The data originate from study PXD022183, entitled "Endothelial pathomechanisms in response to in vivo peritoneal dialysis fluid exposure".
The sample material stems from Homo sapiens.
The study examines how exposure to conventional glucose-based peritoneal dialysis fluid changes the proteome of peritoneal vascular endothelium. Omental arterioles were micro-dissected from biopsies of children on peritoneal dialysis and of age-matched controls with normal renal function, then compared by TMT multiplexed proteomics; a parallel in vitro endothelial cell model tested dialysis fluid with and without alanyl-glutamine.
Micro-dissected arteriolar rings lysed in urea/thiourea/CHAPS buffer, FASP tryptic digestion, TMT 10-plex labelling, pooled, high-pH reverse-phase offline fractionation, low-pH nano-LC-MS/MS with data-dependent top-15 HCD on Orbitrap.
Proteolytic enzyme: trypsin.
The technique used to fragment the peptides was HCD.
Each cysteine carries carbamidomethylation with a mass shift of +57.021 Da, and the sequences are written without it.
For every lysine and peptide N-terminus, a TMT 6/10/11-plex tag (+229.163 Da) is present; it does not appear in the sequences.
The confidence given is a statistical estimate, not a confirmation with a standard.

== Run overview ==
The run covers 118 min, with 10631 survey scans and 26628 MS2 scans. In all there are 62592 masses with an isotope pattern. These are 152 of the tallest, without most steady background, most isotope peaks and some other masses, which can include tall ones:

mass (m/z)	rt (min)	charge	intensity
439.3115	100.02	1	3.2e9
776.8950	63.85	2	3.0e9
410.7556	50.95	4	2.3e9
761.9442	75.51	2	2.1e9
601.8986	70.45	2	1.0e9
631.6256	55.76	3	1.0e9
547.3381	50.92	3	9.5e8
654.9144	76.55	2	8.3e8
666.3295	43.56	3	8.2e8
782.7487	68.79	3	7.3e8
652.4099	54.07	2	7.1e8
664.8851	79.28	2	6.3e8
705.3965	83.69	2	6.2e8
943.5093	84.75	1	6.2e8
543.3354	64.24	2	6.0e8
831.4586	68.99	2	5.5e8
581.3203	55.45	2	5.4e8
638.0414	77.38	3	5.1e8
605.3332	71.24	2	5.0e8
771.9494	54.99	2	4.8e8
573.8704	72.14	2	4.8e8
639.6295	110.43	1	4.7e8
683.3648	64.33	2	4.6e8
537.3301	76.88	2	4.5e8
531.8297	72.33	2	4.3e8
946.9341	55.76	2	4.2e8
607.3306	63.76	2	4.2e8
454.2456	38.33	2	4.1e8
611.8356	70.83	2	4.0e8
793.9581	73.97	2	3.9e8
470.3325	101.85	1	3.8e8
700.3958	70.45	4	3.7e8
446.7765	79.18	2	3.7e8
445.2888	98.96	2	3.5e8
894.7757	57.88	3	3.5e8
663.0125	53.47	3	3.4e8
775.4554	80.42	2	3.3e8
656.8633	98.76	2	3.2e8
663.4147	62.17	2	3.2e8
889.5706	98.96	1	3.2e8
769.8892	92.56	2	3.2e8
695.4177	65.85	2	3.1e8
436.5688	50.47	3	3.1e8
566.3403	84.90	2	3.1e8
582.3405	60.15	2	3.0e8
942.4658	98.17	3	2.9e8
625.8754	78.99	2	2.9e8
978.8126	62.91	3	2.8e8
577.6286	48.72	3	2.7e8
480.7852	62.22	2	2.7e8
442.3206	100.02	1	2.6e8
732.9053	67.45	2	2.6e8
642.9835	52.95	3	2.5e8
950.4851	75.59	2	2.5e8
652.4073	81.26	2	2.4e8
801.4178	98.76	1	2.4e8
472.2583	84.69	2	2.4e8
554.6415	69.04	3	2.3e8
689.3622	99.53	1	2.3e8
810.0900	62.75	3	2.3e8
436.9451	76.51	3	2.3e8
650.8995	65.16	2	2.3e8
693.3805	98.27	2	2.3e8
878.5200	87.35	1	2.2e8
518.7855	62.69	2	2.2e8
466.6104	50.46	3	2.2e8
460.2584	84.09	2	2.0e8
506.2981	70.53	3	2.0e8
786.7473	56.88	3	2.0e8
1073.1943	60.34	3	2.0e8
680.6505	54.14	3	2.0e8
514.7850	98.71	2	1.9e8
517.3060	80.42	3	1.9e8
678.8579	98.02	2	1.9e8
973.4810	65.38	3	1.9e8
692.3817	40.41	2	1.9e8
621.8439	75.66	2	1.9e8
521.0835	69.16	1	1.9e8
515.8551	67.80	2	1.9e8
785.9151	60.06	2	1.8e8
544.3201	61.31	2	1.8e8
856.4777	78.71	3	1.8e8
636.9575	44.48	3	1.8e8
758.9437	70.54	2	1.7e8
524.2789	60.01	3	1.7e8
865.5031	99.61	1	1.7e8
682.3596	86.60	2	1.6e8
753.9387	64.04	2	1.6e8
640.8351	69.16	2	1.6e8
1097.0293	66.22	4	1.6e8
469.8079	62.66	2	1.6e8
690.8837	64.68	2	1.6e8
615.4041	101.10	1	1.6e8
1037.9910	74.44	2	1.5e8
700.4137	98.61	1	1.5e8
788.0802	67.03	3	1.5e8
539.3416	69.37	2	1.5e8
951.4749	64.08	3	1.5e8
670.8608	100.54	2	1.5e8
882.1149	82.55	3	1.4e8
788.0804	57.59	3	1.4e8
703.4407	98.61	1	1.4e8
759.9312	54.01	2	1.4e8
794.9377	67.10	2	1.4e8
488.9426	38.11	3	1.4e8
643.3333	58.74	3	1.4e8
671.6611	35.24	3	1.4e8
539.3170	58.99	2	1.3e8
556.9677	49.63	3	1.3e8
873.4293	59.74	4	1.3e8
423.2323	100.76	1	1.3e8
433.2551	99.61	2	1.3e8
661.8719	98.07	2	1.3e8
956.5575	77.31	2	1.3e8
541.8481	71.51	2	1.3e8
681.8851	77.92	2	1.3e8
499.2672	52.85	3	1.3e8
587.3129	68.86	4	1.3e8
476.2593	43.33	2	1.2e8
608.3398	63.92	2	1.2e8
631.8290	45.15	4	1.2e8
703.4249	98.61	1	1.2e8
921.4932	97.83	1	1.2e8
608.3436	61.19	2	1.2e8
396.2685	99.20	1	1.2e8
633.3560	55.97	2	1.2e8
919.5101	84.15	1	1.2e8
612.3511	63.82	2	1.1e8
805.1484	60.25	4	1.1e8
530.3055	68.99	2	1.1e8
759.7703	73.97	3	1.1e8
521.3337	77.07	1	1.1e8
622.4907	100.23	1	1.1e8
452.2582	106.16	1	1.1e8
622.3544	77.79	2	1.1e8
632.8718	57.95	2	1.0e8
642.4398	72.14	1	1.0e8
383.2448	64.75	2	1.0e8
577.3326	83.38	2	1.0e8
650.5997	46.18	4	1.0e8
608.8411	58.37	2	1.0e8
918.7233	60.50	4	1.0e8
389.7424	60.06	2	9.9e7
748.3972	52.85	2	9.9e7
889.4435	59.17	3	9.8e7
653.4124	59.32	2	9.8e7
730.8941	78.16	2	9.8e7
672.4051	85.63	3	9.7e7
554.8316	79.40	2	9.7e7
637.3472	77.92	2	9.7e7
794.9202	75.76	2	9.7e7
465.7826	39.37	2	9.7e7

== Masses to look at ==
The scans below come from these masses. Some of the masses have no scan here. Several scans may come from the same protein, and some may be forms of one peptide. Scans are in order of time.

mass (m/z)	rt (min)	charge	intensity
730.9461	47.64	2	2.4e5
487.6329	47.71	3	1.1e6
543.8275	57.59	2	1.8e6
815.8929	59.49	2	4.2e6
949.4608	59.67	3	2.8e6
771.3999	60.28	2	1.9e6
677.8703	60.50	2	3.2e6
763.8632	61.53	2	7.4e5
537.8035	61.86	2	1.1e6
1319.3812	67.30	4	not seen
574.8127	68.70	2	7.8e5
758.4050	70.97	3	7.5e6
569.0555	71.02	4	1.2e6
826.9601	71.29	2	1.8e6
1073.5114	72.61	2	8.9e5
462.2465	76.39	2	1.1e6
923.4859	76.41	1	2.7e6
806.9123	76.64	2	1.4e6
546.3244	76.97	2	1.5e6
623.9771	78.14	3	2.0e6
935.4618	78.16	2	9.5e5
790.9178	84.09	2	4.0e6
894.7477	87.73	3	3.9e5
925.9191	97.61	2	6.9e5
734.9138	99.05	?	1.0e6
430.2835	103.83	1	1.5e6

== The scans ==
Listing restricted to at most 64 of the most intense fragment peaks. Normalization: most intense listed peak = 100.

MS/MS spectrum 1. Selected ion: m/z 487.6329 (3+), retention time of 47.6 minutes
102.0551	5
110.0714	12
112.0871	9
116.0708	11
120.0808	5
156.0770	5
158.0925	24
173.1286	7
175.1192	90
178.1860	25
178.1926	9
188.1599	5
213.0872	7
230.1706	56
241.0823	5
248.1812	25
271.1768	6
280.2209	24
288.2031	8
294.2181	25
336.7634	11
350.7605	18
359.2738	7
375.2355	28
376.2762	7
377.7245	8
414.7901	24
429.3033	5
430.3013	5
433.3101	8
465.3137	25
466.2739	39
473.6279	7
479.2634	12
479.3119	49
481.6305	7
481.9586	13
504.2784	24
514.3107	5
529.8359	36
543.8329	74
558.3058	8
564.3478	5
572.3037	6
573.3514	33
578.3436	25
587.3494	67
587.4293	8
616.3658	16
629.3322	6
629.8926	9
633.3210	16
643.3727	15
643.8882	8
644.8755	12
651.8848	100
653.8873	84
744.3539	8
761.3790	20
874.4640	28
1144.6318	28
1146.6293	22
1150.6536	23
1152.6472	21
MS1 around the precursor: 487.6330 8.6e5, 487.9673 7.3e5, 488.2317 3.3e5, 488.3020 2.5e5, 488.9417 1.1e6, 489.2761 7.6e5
Peak labels:
- 175.1192: y1
- 288.2031: y2
- 375.2355: y3
- 504.2784: y4
- 633.3210: y5
- 761.3790: y6
- 874.4640: y7
- 587.4293: b1
- 294.2181: b1²⁺
- 350.7605: b2²⁺
- 414.7901: b3²⁺
- 479.3119: b4²⁺
- 543.8329: b5²⁺
- 587.3494: b6²⁺
- 643.8882: b7²⁺
- 158.0925: y1-NH3
- 271.1768: y2-NH3
- 744.3539: y6-NH3
- 578.3436: b6-H2O²⁺
- 481.6305: precursor-H2O³⁺
- 481.9586: precursor-NH3³⁺
- 102.0551: imm. E
- 112.0871: imm. R-NH3
- 230.1706: tag ion
Potential peptides:
* KIQEESLR, 99%

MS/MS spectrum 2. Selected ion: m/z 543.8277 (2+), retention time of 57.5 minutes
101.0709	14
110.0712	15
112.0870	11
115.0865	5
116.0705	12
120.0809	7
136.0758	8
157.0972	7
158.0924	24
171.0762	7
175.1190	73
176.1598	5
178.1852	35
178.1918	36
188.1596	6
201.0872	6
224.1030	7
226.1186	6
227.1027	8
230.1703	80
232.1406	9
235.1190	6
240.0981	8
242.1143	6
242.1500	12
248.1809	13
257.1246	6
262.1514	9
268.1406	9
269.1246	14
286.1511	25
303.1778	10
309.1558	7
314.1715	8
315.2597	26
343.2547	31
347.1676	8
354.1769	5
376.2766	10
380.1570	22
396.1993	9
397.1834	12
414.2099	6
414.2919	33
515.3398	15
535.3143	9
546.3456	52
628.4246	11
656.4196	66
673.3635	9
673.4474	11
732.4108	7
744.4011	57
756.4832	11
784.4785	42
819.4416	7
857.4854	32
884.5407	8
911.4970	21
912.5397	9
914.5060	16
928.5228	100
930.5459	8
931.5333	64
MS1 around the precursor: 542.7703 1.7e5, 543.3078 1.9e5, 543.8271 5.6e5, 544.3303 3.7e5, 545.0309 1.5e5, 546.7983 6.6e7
Peak labels:
- 175.1190: y1
- 303.1778: y2
- 673.3635: y5
- 744.4011: y6
- 343.2547: b1
- 414.2919: b2
- 656.4196: b4
- 784.4785: b5
- 912.5397: b6
- 158.0924: y1-NH3
- 286.1511: y2-NH3
- 414.2099: y3-NH3
- 315.2597: a1
- 515.3398: a3
- 628.4246: a4
- 756.4832: a5
- 884.5407: a6
- 535.3143: precursor-NH3²⁺
- 314.1715: AEL internal
- 101.0709: imm. Q
- 112.0870: imm. R-NH3
- 230.1703: tag ion
Potential peptides:
* IAELQQR, 60%
* LAELQQR, 30%
Mass alone cannot separate the I and L versions.

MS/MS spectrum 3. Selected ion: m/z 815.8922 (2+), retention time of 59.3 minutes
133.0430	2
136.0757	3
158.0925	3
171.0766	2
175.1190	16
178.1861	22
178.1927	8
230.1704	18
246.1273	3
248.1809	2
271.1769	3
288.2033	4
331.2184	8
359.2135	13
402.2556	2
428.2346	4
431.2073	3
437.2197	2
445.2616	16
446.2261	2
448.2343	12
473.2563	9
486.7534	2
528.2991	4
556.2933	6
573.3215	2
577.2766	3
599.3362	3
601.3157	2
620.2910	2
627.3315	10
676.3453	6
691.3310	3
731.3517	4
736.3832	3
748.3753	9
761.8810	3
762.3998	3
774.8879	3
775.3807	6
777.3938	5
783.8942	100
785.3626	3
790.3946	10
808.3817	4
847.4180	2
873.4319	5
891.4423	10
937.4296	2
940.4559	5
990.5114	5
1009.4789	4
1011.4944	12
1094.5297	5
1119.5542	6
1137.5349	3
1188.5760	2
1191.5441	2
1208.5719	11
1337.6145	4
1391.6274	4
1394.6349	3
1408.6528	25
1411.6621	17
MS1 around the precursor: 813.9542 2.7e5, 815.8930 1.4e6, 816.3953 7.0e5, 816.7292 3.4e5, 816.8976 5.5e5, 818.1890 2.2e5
Peak labels:
- 175.1190: y1
- 288.2033: y2
- 448.2343: y3
- 577.2766: y4
- 676.3453: y5
- 777.3938: y6
- 940.4559: y7
- 1011.4944: y8
- 359.2135: b1
- 473.2563: b2
- 620.2910: b3
- 691.3310: b4
- 158.0925: y1-NH3
- 271.1769: y2-NH3
- 431.2073: y3-NH3
- 1094.5297: y9-CH4SO
- 1208.5719: y10-CH4SO
- 556.2933: b3-CH4SO
- 627.3315: b4-CH4SO
- 790.3946: b5-CH4SO
- 891.4423: b6-CH4SO
- 937.4296: b6-H2O
- 990.5114: b7-CH4SO
- 1119.5542: b8-CH4SO
- 331.2184: a1
- 445.2616: a2
- 783.8942: precursor-CH4SO²⁺
- 133.0430: imm. C(cam)
- 136.0757: imm. Y
- 230.1704: tag ion
Potential peptides:
* ENM[Oxidation]AYTVECLR, 99%

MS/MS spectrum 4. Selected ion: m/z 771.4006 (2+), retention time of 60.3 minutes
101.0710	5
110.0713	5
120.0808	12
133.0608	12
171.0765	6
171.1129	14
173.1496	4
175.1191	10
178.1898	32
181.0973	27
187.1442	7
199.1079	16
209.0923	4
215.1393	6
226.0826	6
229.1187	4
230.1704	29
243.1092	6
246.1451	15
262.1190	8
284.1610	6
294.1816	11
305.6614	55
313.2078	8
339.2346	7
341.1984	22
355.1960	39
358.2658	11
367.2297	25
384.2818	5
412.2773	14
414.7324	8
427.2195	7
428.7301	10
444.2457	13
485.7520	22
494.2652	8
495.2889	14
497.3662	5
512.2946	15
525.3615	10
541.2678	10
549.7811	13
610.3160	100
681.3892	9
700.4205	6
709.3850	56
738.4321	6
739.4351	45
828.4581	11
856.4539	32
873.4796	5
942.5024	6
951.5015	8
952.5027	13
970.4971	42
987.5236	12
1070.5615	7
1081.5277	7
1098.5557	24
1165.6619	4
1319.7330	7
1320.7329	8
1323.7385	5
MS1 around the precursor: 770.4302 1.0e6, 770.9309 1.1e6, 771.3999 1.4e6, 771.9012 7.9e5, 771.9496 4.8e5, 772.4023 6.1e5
Peak labels:
- 133.0608: y1
- 246.1451: y2
- 444.2457: y4
- 367.2297: b1
- 495.2889: b2
- 610.3160: b3
- 709.3850: b4
- 856.4539: b5
- 428.7301: b5²⁺
- 970.4971: b6
- 485.7520: b6²⁺
- 1098.5557: b7
- 549.7811: b7²⁺
- 229.1187: y2-NH3
- 427.2195: y4-NH3
- 1081.5277: b7-NH3
- 541.2678: b7-NH3²⁺
- 339.2346: a1
- 681.3892: a4
- 828.4581: a5
- 942.5024: a6
- 1070.5615: a7
- 171.1129: PT-CO internal
- 181.0973: PT-H2O internal
- 187.1442: TL-CO internal
- 199.1079: PT internal
- 215.1393: TL internal
- 243.1092: NQ internal
- 262.1190: FN internal
- 101.0710: imm. Q
- 110.0713: imm. H
- 120.0808: imm. F
- 230.1704: tag ion
Potential peptides:
* HQDVFNQPTLN, 99%

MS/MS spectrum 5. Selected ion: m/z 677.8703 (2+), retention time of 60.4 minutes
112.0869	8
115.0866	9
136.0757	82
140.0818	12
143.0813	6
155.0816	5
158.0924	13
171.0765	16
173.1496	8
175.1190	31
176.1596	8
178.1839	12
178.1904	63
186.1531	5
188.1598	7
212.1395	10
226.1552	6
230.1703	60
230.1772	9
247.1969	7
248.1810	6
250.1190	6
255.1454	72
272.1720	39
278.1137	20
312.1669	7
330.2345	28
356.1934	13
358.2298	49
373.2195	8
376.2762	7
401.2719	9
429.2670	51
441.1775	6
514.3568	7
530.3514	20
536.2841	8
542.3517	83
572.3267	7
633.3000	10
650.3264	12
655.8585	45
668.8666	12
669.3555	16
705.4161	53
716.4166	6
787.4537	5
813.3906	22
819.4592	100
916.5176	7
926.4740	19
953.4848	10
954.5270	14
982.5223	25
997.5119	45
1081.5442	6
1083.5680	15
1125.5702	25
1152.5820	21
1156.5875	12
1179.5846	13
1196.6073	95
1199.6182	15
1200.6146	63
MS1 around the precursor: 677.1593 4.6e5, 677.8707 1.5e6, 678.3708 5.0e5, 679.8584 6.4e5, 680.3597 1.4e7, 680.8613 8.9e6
Peak labels:
- 175.1190: y1
- 272.1720: y2
- 373.2195: y3
- 536.2841: y4
- 650.3264: y5
- 813.3906: y6
- 926.4740: y7
- 997.5119: y8
- 358.2298: b1
- 429.2670: b2
- 542.3517: b3
- 705.4161: b4
- 819.4592: b5
- 982.5223: b6
- 1083.5680: b7
- 158.0924: y1-NH3
- 255.1454: y2-NH3
- 356.1934: y3-NH3
- 633.3000: y5-NH3
- 330.2345: a1
- 401.2719: a2
- 514.3568: a3
- 954.5270: a6
- 668.8666: precursor-H2O²⁺
- 669.3555: precursor-NH3²⁺
- 250.1190: YN-CO internal
- 278.1137: YN internal
- 441.1775: YNY internal
- 112.0869: imm. R-NH3
- 136.0757: imm. Y
- 230.1703: tag ion
Potential peptides:
* QALYNYTPR, 99%

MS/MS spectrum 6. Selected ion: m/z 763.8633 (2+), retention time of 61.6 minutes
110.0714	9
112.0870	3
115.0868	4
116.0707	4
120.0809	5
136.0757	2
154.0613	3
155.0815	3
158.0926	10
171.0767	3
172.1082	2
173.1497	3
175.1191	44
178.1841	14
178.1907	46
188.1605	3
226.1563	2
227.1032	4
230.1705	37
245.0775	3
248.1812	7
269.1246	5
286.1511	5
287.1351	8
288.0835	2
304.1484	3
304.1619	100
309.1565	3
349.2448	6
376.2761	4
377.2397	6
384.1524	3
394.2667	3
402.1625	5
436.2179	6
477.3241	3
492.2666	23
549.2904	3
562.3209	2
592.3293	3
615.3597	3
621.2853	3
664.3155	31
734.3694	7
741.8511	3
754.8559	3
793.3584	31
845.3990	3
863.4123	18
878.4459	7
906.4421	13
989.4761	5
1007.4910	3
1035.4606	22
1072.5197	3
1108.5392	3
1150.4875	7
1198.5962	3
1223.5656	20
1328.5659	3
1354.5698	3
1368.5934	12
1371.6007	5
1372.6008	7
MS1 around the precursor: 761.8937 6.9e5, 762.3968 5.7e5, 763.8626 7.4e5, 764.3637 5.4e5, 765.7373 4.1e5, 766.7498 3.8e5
Peak labels:
- 175.1191: y1
- 304.1619: y2
- 621.2853: y5
- 734.3694: y6
- 863.4123: y7
- 1035.4606: y9
- 1150.4875: y10
- 377.2397: b1
- 492.2666: b2
- 549.2904: b3
- 664.3155: b4
- 793.3584: b5
- 906.4421: b6
- 1007.4910: b7
- 1108.5392: b8
- 1223.5656: b9
- 158.0926: y1-NH3
- 286.1511: y2-H2O
- 287.1351: y2-NH3
- 402.1625: y3-NH3
- 845.3990: y7-H2O
- 989.4761: b7-H2O
- 349.2448: a1
- 878.4459: a6
- 754.8559: precursor-H2O²⁺
- 245.0775: DE internal
- 288.0835: DGD internal
- 112.0870: imm. R-NH3
- 120.0809: imm. F
- 230.1705: tag ion
Potential peptides:
* FDGDELTTDER, 99%

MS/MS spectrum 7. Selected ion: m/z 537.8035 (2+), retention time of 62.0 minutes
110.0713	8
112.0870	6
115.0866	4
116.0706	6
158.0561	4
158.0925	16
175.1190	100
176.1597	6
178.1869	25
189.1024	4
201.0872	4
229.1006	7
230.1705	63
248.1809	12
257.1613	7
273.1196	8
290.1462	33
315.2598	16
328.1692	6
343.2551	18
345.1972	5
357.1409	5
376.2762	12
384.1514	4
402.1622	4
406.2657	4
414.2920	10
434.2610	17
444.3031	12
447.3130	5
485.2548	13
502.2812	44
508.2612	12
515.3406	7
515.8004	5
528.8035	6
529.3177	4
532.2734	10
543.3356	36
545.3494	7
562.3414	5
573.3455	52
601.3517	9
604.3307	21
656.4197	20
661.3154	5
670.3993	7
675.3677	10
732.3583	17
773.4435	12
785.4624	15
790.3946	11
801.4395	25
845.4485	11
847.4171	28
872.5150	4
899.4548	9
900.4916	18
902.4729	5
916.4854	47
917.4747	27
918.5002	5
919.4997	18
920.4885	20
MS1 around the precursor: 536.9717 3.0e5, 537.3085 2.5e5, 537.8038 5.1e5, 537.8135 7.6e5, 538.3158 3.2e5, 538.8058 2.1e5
Peak labels:
- 175.1190: y1
- 290.1462: y2
- 532.2734: y4
- 661.3154: y5
- 732.3583: y6
- 343.2551: b1
- 414.2920: b2
- 543.3356: b3
- 656.4197: b4
- 785.4624: b5
- 900.4916: b6
- 158.0925: y1-NH3
- 273.1196: y2-NH3
- 402.1622: y3-NH3
- 315.2598: a1
- 515.3406: a3
- 528.8035: precursor-H2O²⁺
- 112.0870: imm. R-NH3
- 230.1705: tag ion
Potential peptides:
* IAELEDR, 99%
Looks chimeric with: LTEPMVR, 2+, precursor 537.81. Ions: b2 444.3031, y4 502.2812, b3 573.3455, b4 670.3993, b5 801.4395

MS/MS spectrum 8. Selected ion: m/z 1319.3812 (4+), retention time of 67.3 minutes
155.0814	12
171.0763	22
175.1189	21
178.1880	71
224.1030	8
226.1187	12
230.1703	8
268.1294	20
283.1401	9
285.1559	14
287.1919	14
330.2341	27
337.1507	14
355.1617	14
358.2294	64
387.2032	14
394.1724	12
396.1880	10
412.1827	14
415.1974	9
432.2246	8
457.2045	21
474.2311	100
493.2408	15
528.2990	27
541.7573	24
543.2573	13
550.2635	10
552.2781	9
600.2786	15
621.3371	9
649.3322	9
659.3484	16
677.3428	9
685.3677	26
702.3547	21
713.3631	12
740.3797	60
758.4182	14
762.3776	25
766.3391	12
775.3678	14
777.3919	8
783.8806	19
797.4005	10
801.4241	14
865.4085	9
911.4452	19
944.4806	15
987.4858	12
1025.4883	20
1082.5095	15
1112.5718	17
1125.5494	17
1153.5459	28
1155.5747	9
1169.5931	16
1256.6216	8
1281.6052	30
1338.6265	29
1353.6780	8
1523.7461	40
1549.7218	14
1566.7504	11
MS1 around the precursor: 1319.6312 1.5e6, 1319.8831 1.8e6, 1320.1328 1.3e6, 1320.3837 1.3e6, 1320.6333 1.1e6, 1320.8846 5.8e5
Peak labels: nothing assigned
Potential peptides: unknown

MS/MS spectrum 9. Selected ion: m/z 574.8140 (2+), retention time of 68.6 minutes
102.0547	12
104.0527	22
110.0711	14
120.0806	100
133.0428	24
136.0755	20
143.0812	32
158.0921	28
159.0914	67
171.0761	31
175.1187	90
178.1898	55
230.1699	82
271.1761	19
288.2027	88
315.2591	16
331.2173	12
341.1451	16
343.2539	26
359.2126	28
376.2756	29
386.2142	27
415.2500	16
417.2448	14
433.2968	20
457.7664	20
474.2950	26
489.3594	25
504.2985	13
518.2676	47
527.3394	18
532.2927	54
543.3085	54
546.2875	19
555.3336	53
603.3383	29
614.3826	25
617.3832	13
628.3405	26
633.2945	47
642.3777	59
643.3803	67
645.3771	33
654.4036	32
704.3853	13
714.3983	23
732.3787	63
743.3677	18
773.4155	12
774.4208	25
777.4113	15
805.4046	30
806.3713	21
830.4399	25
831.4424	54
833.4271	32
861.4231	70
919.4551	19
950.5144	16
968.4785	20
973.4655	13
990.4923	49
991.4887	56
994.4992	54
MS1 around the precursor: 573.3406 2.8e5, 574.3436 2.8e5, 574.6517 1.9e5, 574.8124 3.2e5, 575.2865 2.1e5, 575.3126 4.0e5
Peak labels:
- 175.1187: y1
- 288.2027: y2
- 417.2448: y3
- 546.2875: y4
- 806.3713: y6
- 343.2539: b1
- 474.2950: b2
- 603.3383: b3
- 732.3787: b4
- 861.4231: b5
- 158.0921: y1-NH3
- 271.1761: y2-NH3
- 315.2591: a1
- 704.3853: a4
- 833.4271: a5
- 102.0547: imm. E
- 104.0527: imm. M
- 230.1699: tag ion
Potential peptides:
* LMEEELR, 99%

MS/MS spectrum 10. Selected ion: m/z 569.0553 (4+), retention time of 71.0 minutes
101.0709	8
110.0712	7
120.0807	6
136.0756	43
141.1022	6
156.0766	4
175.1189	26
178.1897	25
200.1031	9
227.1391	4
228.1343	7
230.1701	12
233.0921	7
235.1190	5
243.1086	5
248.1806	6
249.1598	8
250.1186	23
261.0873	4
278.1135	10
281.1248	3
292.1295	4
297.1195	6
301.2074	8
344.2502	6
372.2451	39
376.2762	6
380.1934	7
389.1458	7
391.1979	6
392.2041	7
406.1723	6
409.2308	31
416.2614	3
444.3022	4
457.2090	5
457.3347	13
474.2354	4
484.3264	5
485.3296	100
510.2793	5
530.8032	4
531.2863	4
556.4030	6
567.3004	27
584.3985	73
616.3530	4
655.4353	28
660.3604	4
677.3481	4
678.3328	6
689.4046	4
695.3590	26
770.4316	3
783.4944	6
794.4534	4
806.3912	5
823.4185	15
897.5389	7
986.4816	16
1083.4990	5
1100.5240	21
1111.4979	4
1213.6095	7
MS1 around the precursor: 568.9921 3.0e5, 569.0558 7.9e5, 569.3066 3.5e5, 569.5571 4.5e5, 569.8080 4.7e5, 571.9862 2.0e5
Peak labels:
- 175.1189: y1
- 409.2308: y3
- 510.2793: y4
- 567.3004: y5
- 695.3590: y6
- 823.4185: y7
- 986.4816: y8
- 1100.5240: y9
- 1213.6095: y10
- 301.2074: b1
- 372.2451: b2
- 485.3296: b3
- 584.3985: b4
- 655.4353: b5
- 783.4944: b6
- 897.5389: b7
- 392.2041: y3-NH3
- 677.3481: y6-H2O
- 678.3328: y6-NH3
- 806.3912: y7-NH3
- 1083.4990: y9-NH3
- 344.2502: a2
- 457.3347: a3
- 556.4030: a4
- 200.1031: AQ internal
- 228.1343: IN internal
- 235.1190: PH internal
- 243.1086: QN internal
- 250.1186: NY-CO internal
- 278.1135: NY internal
- 292.1295: YQ internal
- 391.1979: NYI internal
- 406.1723: QNY internal
- 101.0709: imm. Q
- 110.0712: imm. H
- 136.0756: imm. Y
- 230.1701: tag ion
Potential peptides:
* AALVAQNYINYQQGTPHR, 99%

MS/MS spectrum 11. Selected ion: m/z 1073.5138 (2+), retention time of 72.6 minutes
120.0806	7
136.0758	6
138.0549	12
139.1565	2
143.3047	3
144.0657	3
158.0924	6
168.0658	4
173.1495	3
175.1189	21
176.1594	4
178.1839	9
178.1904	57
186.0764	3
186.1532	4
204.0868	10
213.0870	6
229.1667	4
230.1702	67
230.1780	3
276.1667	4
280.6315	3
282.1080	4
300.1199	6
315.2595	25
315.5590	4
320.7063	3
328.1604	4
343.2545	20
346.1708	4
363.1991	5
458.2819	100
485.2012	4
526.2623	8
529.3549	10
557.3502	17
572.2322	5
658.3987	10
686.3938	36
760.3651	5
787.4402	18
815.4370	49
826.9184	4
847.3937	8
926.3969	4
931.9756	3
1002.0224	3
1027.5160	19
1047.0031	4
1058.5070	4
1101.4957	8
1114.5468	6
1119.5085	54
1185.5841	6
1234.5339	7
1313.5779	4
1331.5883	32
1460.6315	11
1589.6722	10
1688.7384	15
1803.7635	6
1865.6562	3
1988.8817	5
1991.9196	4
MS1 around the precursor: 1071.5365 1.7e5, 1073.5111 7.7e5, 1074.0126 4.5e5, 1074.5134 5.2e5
Peak labels:
- 175.1189: y1
- 276.1667: y2
- 363.1991: y3
- 526.2623: y4
- 760.3651: y6
- 847.3937: y7
- 1119.5085: y10
- 1234.5339: y11
- 1331.5883: y12
- 1460.6315: y13
- 1589.6722: y14
- 1688.7384: y15
- 1803.7635: y16
- 343.2545: b1
- 458.2819: b2
- 557.3502: b3
- 686.3938: b4
- 815.4370: b5
- 1027.5160: b7
- 1114.5468: b8
- 1185.5841: b9
- 158.0924: y1-NH3
- 346.1708: y3-NH3
- 1101.4957: y10-H2O
- 1313.5779: y12-H2O
- 315.2595: a1
- 529.3549: a3
- 658.3987: a4
- 787.4402: a5
- 213.0870: PD internal
- 282.1080: PDS-H2O internal
- 300.1199: PDS internal
- 485.2012: SSFY internal
- 572.2322: PDSANS internal
- 120.0806: imm. F
- 136.0758: imm. Y
- 230.1702: tag ion
Potential peptides:
* LDVEEPDSANSSFYSTR, 99%

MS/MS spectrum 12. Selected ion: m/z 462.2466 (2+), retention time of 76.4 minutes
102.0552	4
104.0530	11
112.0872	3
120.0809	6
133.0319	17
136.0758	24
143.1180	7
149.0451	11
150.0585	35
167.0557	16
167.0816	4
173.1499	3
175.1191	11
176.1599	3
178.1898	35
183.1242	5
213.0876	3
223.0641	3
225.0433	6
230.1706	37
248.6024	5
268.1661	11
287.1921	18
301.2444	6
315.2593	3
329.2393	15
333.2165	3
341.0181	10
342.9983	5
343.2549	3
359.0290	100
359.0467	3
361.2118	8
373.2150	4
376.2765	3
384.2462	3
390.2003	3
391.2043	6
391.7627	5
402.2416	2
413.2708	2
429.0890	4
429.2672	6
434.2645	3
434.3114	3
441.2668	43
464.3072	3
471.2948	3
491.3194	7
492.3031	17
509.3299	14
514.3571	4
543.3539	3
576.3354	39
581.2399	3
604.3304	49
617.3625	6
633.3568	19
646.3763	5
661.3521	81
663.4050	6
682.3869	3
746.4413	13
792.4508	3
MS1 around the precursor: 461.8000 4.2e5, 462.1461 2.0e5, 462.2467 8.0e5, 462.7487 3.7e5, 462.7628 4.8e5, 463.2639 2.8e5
Peak labels:
- 150.0585: y1
- 287.1921: b1
- 384.2462: b2
- 441.2668: b3
- 604.3304: b4
- 661.3521: b5
- 413.2708: a3
- 576.3354: a4
- 633.3568: a5
- 104.0530: imm. M
- 136.0758: imm. Y
- 230.1706: tag ion
Potential peptides:
* GPGYGIM, 98%

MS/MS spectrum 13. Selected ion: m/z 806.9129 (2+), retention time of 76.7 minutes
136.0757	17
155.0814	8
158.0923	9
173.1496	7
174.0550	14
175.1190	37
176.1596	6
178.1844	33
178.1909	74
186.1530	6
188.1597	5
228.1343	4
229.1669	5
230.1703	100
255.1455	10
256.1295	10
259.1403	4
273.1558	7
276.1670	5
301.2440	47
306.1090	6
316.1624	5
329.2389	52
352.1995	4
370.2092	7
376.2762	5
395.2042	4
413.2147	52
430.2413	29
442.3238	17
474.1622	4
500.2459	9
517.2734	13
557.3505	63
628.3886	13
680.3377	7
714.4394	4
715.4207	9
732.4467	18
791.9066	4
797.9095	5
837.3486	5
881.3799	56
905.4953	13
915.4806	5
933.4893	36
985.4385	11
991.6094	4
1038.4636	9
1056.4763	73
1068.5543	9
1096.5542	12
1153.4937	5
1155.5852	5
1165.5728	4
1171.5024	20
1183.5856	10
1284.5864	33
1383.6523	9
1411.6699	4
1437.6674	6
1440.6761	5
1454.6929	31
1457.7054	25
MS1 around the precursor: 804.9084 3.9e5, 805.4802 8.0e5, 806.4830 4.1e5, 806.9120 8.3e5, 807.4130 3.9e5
Peak labels:
- 175.1190: y1
- 276.1670: y2
- 430.2413: y4
- 517.2734: y5
- 680.3377: y6
- 985.4385: y8
- 1056.4763: y9
- 1171.5024: y10
- 1284.5864: y11
- 329.2389: b1
- 442.3238: b2
- 557.3505: b3
- 628.3886: b4
- 715.4207: b5
- 933.4893: b6
- 1096.5542: b7
- 1183.5856: b8
- 158.0923: y1-NH3
- 259.1403: y2-NH3
- 316.1624: y3-NH3
- 413.2147: y4-NH3
- 500.2459: y5-NH3
- 881.3799: y7-NH3
- 1038.4636: y9-H2O
- 1153.4937: y10-H2O
- 915.4806: b6-H2O
- 1165.5728: b8-H2O
- 301.2440: a1
- 905.4953: a6
- 1068.5543: a7
- 1155.5852: a8
- 797.9095: precursor-H2O²⁺
- 155.0814: PG internal
- 256.1295: PGT internal
- 306.1090: SW[Dioxidation] internal
- 136.0757: imm. Y
- 230.1703: tag ion
Potential peptides:
* VLDASW[Dioxidation]YSPGTR, 90%

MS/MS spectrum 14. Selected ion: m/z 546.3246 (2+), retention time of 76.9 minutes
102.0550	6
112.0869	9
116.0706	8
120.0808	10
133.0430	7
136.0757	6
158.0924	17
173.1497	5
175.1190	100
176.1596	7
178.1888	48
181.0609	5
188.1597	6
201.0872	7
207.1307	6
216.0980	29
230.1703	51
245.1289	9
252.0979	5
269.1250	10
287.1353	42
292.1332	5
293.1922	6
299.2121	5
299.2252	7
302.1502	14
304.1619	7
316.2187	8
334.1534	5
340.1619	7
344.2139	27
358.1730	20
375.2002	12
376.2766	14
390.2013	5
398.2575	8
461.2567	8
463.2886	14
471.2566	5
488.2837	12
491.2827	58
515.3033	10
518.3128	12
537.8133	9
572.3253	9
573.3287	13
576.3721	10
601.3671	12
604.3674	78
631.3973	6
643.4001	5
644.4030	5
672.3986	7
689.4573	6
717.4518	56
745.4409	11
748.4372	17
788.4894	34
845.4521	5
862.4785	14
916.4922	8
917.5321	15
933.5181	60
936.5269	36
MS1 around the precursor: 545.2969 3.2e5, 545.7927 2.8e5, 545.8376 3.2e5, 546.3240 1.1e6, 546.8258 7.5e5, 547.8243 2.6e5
Peak labels:
- 175.1190: y1
- 304.1619: y2
- 375.2002: y3
- 488.2837: y4
- 601.3671: y5
- 748.4372: y6
- 344.2139: b1
- 491.2827: b2
- 604.3674: b3
- 717.4518: b4
- 788.4894: b5
- 917.5321: b6
- 158.0924: y1-NH3
- 287.1353: y2-NH3
- 358.1730: y3-NH3
- 471.2566: y4-NH3
- 316.2187: a1
- 463.2886: a2
- 576.3721: a3
- 689.4573: a4
- 537.8133: precursor-NH3²⁺
- 201.0872: AE internal
- 102.0550: imm. E
- 112.0869: imm. R-NH3
- 120.0808: imm. F
- 230.1703: tag ion
Potential peptides:
* NFLLAER, 99%

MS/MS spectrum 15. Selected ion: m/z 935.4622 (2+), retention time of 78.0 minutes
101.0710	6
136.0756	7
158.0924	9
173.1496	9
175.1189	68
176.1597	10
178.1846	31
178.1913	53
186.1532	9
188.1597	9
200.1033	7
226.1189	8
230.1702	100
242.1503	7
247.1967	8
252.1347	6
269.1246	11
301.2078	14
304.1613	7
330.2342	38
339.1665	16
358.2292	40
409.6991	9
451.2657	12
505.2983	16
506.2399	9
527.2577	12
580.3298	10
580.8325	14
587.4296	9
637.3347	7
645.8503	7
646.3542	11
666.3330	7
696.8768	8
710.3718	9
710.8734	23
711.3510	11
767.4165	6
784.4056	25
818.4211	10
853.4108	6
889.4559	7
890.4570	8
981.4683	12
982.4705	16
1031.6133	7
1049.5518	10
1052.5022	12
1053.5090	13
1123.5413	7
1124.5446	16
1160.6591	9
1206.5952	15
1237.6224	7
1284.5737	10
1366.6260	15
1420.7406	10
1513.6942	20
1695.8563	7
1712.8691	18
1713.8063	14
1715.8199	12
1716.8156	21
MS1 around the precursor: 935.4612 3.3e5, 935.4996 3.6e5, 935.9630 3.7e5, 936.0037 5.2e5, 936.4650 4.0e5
Peak labels:
- 175.1189: y1
- 304.1613: y2
- 506.2399: y4
- 818.4211: y7
- 889.4559: y8
- 358.2292: b1
- 505.2983: b2
- 853.4108: b5
- 981.4683: b6
- 1052.5022: b7
- 1123.5413: b8
- 158.0924: y1-NH3
- 330.2342: a1
- 637.3347: a3
- 101.0710: imm. Q
- 230.1702: tag ion
- 890.4570: y8 isotope
- 1053.5090: b7 isotope
Potential peptides:
* QFCSTQAALQAMER, 99%

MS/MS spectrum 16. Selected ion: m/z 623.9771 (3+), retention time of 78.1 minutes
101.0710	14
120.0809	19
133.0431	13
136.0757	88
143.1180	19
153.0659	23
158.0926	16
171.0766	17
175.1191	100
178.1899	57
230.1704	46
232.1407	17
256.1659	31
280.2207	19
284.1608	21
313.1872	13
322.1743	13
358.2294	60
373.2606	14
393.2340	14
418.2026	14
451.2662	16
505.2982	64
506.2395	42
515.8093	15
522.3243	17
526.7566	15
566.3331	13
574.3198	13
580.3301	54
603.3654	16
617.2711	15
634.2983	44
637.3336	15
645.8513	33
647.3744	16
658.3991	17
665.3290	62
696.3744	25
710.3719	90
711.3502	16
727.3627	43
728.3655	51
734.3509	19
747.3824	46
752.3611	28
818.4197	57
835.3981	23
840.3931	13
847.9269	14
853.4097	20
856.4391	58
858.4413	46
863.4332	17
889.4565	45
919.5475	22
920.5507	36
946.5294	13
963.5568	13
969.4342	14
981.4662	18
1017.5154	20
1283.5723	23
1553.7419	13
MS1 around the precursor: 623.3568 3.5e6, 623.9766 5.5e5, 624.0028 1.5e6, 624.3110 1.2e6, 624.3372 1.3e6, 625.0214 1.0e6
The same neutral mass as scan 15, in a different charge state and at about the same time. Recurring here: scan 15's b1, b2, b5, b6, y1, y4, y7 and y8.
Peak labels:
- 175.1191: y1
- 506.2395: y4
- 634.2983: y5
- 747.3824: y6
- 818.4197: y7
- 889.4565: y8
- 1017.5154: y9
- 358.2294: b1
- 505.2982: b2
- 665.3290: b3
- 752.3611: b4
- 853.4097: b5
- 981.4662: b6
- 158.0926: y1-NH3
- 617.2711: y5-NH3
- 734.3509: b4-H2O
- 835.3981: b5-H2O
- 637.3336: a3
- 256.1659: AAL internal
- 313.1872: ALQ internal
- 101.0710: imm. Q
- 120.0809: imm. F
- 133.0431: imm. C(cam)
- 230.1704: tag ion
Potential peptides:
* QFCSTQAALQAMER, 99%

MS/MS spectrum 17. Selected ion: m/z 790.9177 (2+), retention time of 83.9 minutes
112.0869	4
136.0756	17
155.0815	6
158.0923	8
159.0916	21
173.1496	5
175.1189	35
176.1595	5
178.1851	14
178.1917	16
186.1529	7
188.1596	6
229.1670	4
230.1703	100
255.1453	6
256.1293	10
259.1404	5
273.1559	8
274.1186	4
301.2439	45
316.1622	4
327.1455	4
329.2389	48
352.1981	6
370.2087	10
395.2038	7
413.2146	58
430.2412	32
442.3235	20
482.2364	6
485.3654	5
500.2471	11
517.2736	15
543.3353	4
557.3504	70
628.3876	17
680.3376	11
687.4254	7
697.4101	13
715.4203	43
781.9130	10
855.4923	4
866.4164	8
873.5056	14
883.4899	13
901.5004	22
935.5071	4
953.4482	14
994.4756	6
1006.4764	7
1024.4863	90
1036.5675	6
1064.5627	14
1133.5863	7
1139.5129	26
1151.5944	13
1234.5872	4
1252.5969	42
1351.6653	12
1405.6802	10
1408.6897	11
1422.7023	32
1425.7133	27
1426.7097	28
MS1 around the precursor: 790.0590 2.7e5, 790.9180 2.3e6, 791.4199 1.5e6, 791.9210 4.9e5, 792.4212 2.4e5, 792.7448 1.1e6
Against scan 13, this peptide measures about 31.99 Da lighter. Shared peaks include that scan's b2, b3, b4, b5, y1, y4, y5 and y6. Moved by the same mass: that scan's b6 to 901.5004, b7 to 1064.5627, b8 to 1151.5944, y8 to 953.4482, y9 to 1024.4863.
Peak labels:
- 175.1189: y1
- 430.2412: y4
- 517.2736: y5
- 680.3376: y6
- 866.4164: y7
- 953.4482: y8
- 1024.4863: y9
- 1139.5129: y10
- 1252.5969: y11
- 329.2389: b1
- 442.3235: b2
- 557.3504: b3
- 628.3876: b4
- 715.4203: b5
- 901.5004: b6
- 1064.5627: b7
- 1151.5944: b8
- 158.0923: y1-NH3
- 259.1404: y2-NH3
- 316.1622: y3-NH3
- 413.2146: y4-NH3
- 500.2471: y5-NH3
- 1006.4764: y9-H2O
- 1234.5872: y11-H2O
- 697.4101: b5-H2O
- 883.4899: b6-H2O
- 1133.5863: b8-H2O
- 301.2439: a1
- 687.4254: a5
- 873.5056: a6
- 1036.5675: a7
- 781.9130: precursor-H2O²⁺
- 155.0815: PG internal
- 256.1293: PGT internal
- 274.1186: SW internal
- 112.0869: imm. R-NH3
- 136.0756: imm. Y
- 159.0916: imm. W
- 230.1703: tag ion
Potential peptides:
* VLDASWYSPGTR, 99%

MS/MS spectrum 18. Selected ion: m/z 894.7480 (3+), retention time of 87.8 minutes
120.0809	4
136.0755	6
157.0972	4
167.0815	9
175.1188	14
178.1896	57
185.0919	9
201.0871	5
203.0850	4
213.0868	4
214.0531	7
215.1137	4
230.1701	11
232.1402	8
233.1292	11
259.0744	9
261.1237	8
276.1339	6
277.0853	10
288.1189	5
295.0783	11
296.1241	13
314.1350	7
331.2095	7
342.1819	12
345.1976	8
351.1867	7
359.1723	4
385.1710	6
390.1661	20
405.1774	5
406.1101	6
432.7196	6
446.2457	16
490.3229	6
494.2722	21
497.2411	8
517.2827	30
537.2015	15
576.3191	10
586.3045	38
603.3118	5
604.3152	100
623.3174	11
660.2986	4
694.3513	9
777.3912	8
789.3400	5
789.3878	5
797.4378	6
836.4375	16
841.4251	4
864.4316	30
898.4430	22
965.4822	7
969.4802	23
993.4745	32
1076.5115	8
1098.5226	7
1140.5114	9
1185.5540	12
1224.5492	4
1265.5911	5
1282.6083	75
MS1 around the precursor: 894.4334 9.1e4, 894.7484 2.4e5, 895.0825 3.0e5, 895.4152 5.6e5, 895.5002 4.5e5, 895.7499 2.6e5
Peak labels:
- 175.1188: y1
- 232.1402: y2
- 331.2095: y3
- 494.2722: y4
- 623.3174: y5
- 694.3513: y6
- 841.4251: y7
- 898.4430: y8
- 969.4802: y9
- 1098.5226: y10
- 1185.5540: y11
- 1282.6083: y12
- 345.1976: b1
- 446.2457: b2
- 517.2827: b3
- 604.3152: b4
- 864.4316: b6
- 993.4745: b7
- 1140.5114: b8
- 215.1137: y2-NH3
- 1265.5911: y12-NH3
- 586.3045: b4-H2O
- 1076.5115: b8-CH4SO
- 576.3191: a4
- 836.4375: a6
- 965.4822: a7
- 157.0972: VG internal
- 167.0815: SP-H2O internal
- 185.0919: SP internal
- 201.0871: EA internal
- 233.1292: PY-CO internal
- 259.0744: EM[Oxidation]-H2O internal
- 261.1237: PY internal
- 276.1339: AGF internal
- 277.0853: EM[Oxidation] internal
- 288.1189: SEA internal
- 295.0783: M[Oxidation]M[Oxidation] internal
- 296.1241: PSE-H2O internal
- 314.1350: PSE internal
- 385.1710: PSEA internal
- 390.1661: PYE internal
- 405.1774: EAGF internal
- 537.2015: PYEM[Oxidation] internal
- 120.0809: imm. F
- 136.0755: imm. Y
- 230.1701: tag ion
Potential peptides:
* DTASPYEM[Oxidation]M[Oxidation]LPSEAGFAEYVGR, 99%

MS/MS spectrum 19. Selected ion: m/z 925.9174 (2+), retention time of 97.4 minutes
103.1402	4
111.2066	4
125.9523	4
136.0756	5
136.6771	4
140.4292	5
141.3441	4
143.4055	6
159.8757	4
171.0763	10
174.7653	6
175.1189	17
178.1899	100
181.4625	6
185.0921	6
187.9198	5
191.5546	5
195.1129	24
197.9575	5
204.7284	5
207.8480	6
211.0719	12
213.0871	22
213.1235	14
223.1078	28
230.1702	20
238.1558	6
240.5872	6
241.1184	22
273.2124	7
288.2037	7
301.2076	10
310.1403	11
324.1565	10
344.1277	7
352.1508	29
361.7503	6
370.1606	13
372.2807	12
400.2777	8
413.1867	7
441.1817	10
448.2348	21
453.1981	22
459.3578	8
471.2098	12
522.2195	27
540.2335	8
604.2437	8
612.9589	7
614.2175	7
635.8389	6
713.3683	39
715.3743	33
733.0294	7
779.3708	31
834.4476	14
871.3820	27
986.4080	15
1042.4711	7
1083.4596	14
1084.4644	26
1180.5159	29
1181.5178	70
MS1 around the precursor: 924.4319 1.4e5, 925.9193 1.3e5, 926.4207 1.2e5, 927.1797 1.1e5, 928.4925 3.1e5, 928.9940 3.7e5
Peak labels: nothing assigned
Potential peptides: no peptide assigned

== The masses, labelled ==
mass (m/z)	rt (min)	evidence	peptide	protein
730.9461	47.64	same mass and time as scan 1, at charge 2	KIQEESLR	EIF3C (or a close relative)
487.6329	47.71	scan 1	KIQEESLR	EIF3C (or a close relative)
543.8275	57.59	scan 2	IAELQQR (I or L uncertain)	NUMA1 (or a close relative)
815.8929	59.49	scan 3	ENM[Oxidation]AYTVECLR	UQCRC2
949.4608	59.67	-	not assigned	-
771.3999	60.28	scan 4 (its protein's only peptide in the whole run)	HQDVFNQPTLN	FAH (rests on one peptide)
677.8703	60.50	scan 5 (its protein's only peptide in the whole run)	QALYNYTPR	SORBS2 (rests on one peptide)
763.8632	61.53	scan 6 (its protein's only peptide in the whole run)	FDGDELTTDER	ZZEF1 (rests on one peptide)
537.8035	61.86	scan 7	IAELEDR	CGNL1
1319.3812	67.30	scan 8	not assigned	-
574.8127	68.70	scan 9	LMEEELR	CGNL1
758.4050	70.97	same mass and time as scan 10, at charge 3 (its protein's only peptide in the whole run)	AALVAQNYINYQQGTPHR	LXN (rests on one peptide)
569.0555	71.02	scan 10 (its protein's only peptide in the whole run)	AALVAQNYINYQQGTPHR	LXN (rests on one peptide)
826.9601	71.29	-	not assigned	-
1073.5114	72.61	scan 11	LDVEEPDSANSSFYSTR	NUMA1
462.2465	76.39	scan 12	GPGYGIM	BCKDHA
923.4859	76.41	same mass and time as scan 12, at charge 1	GPGYGIM	BCKDHA
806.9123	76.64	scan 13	VLDASW[Dioxidation]YSPGTR	TST
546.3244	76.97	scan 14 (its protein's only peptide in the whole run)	NFLLAER	RPTOR (rests on one peptide)
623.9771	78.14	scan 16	QFCSTQAALQAMER	NUMA1
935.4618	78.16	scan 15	QFCSTQAALQAMER	NUMA1
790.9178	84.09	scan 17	VLDASWYSPGTR	TST
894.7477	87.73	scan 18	DTASPYEM[Oxidation]M[Oxidation]LPSEAGFAEYVGR	TST
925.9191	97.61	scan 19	not assigned	-
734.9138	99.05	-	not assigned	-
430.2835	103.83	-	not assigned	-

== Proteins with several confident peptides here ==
- Scans 2, 11, 15 and 16: 3 peptides of Nuclear mitotic apparatus protein 1 (NUMA1, Q14980). These scans cover residues 959-972, 1823-1839 and 1920-1926 of its 2115 residues. 1 of the peptides could also come from a close relative.
- Scans 7 and 9: 2 peptides of Cingulin-like protein 1 (CGNL1, Q0VF96). These scans cover residues 1016-1022 and 1155-1161 of its 1302 residues.
- Scans 13, 17 and 18: 2 peptides of Thiosulfate sulfurtransferase (TST, Q16762). These scans cover residues 31-42 and 66-87 of its 297 residues.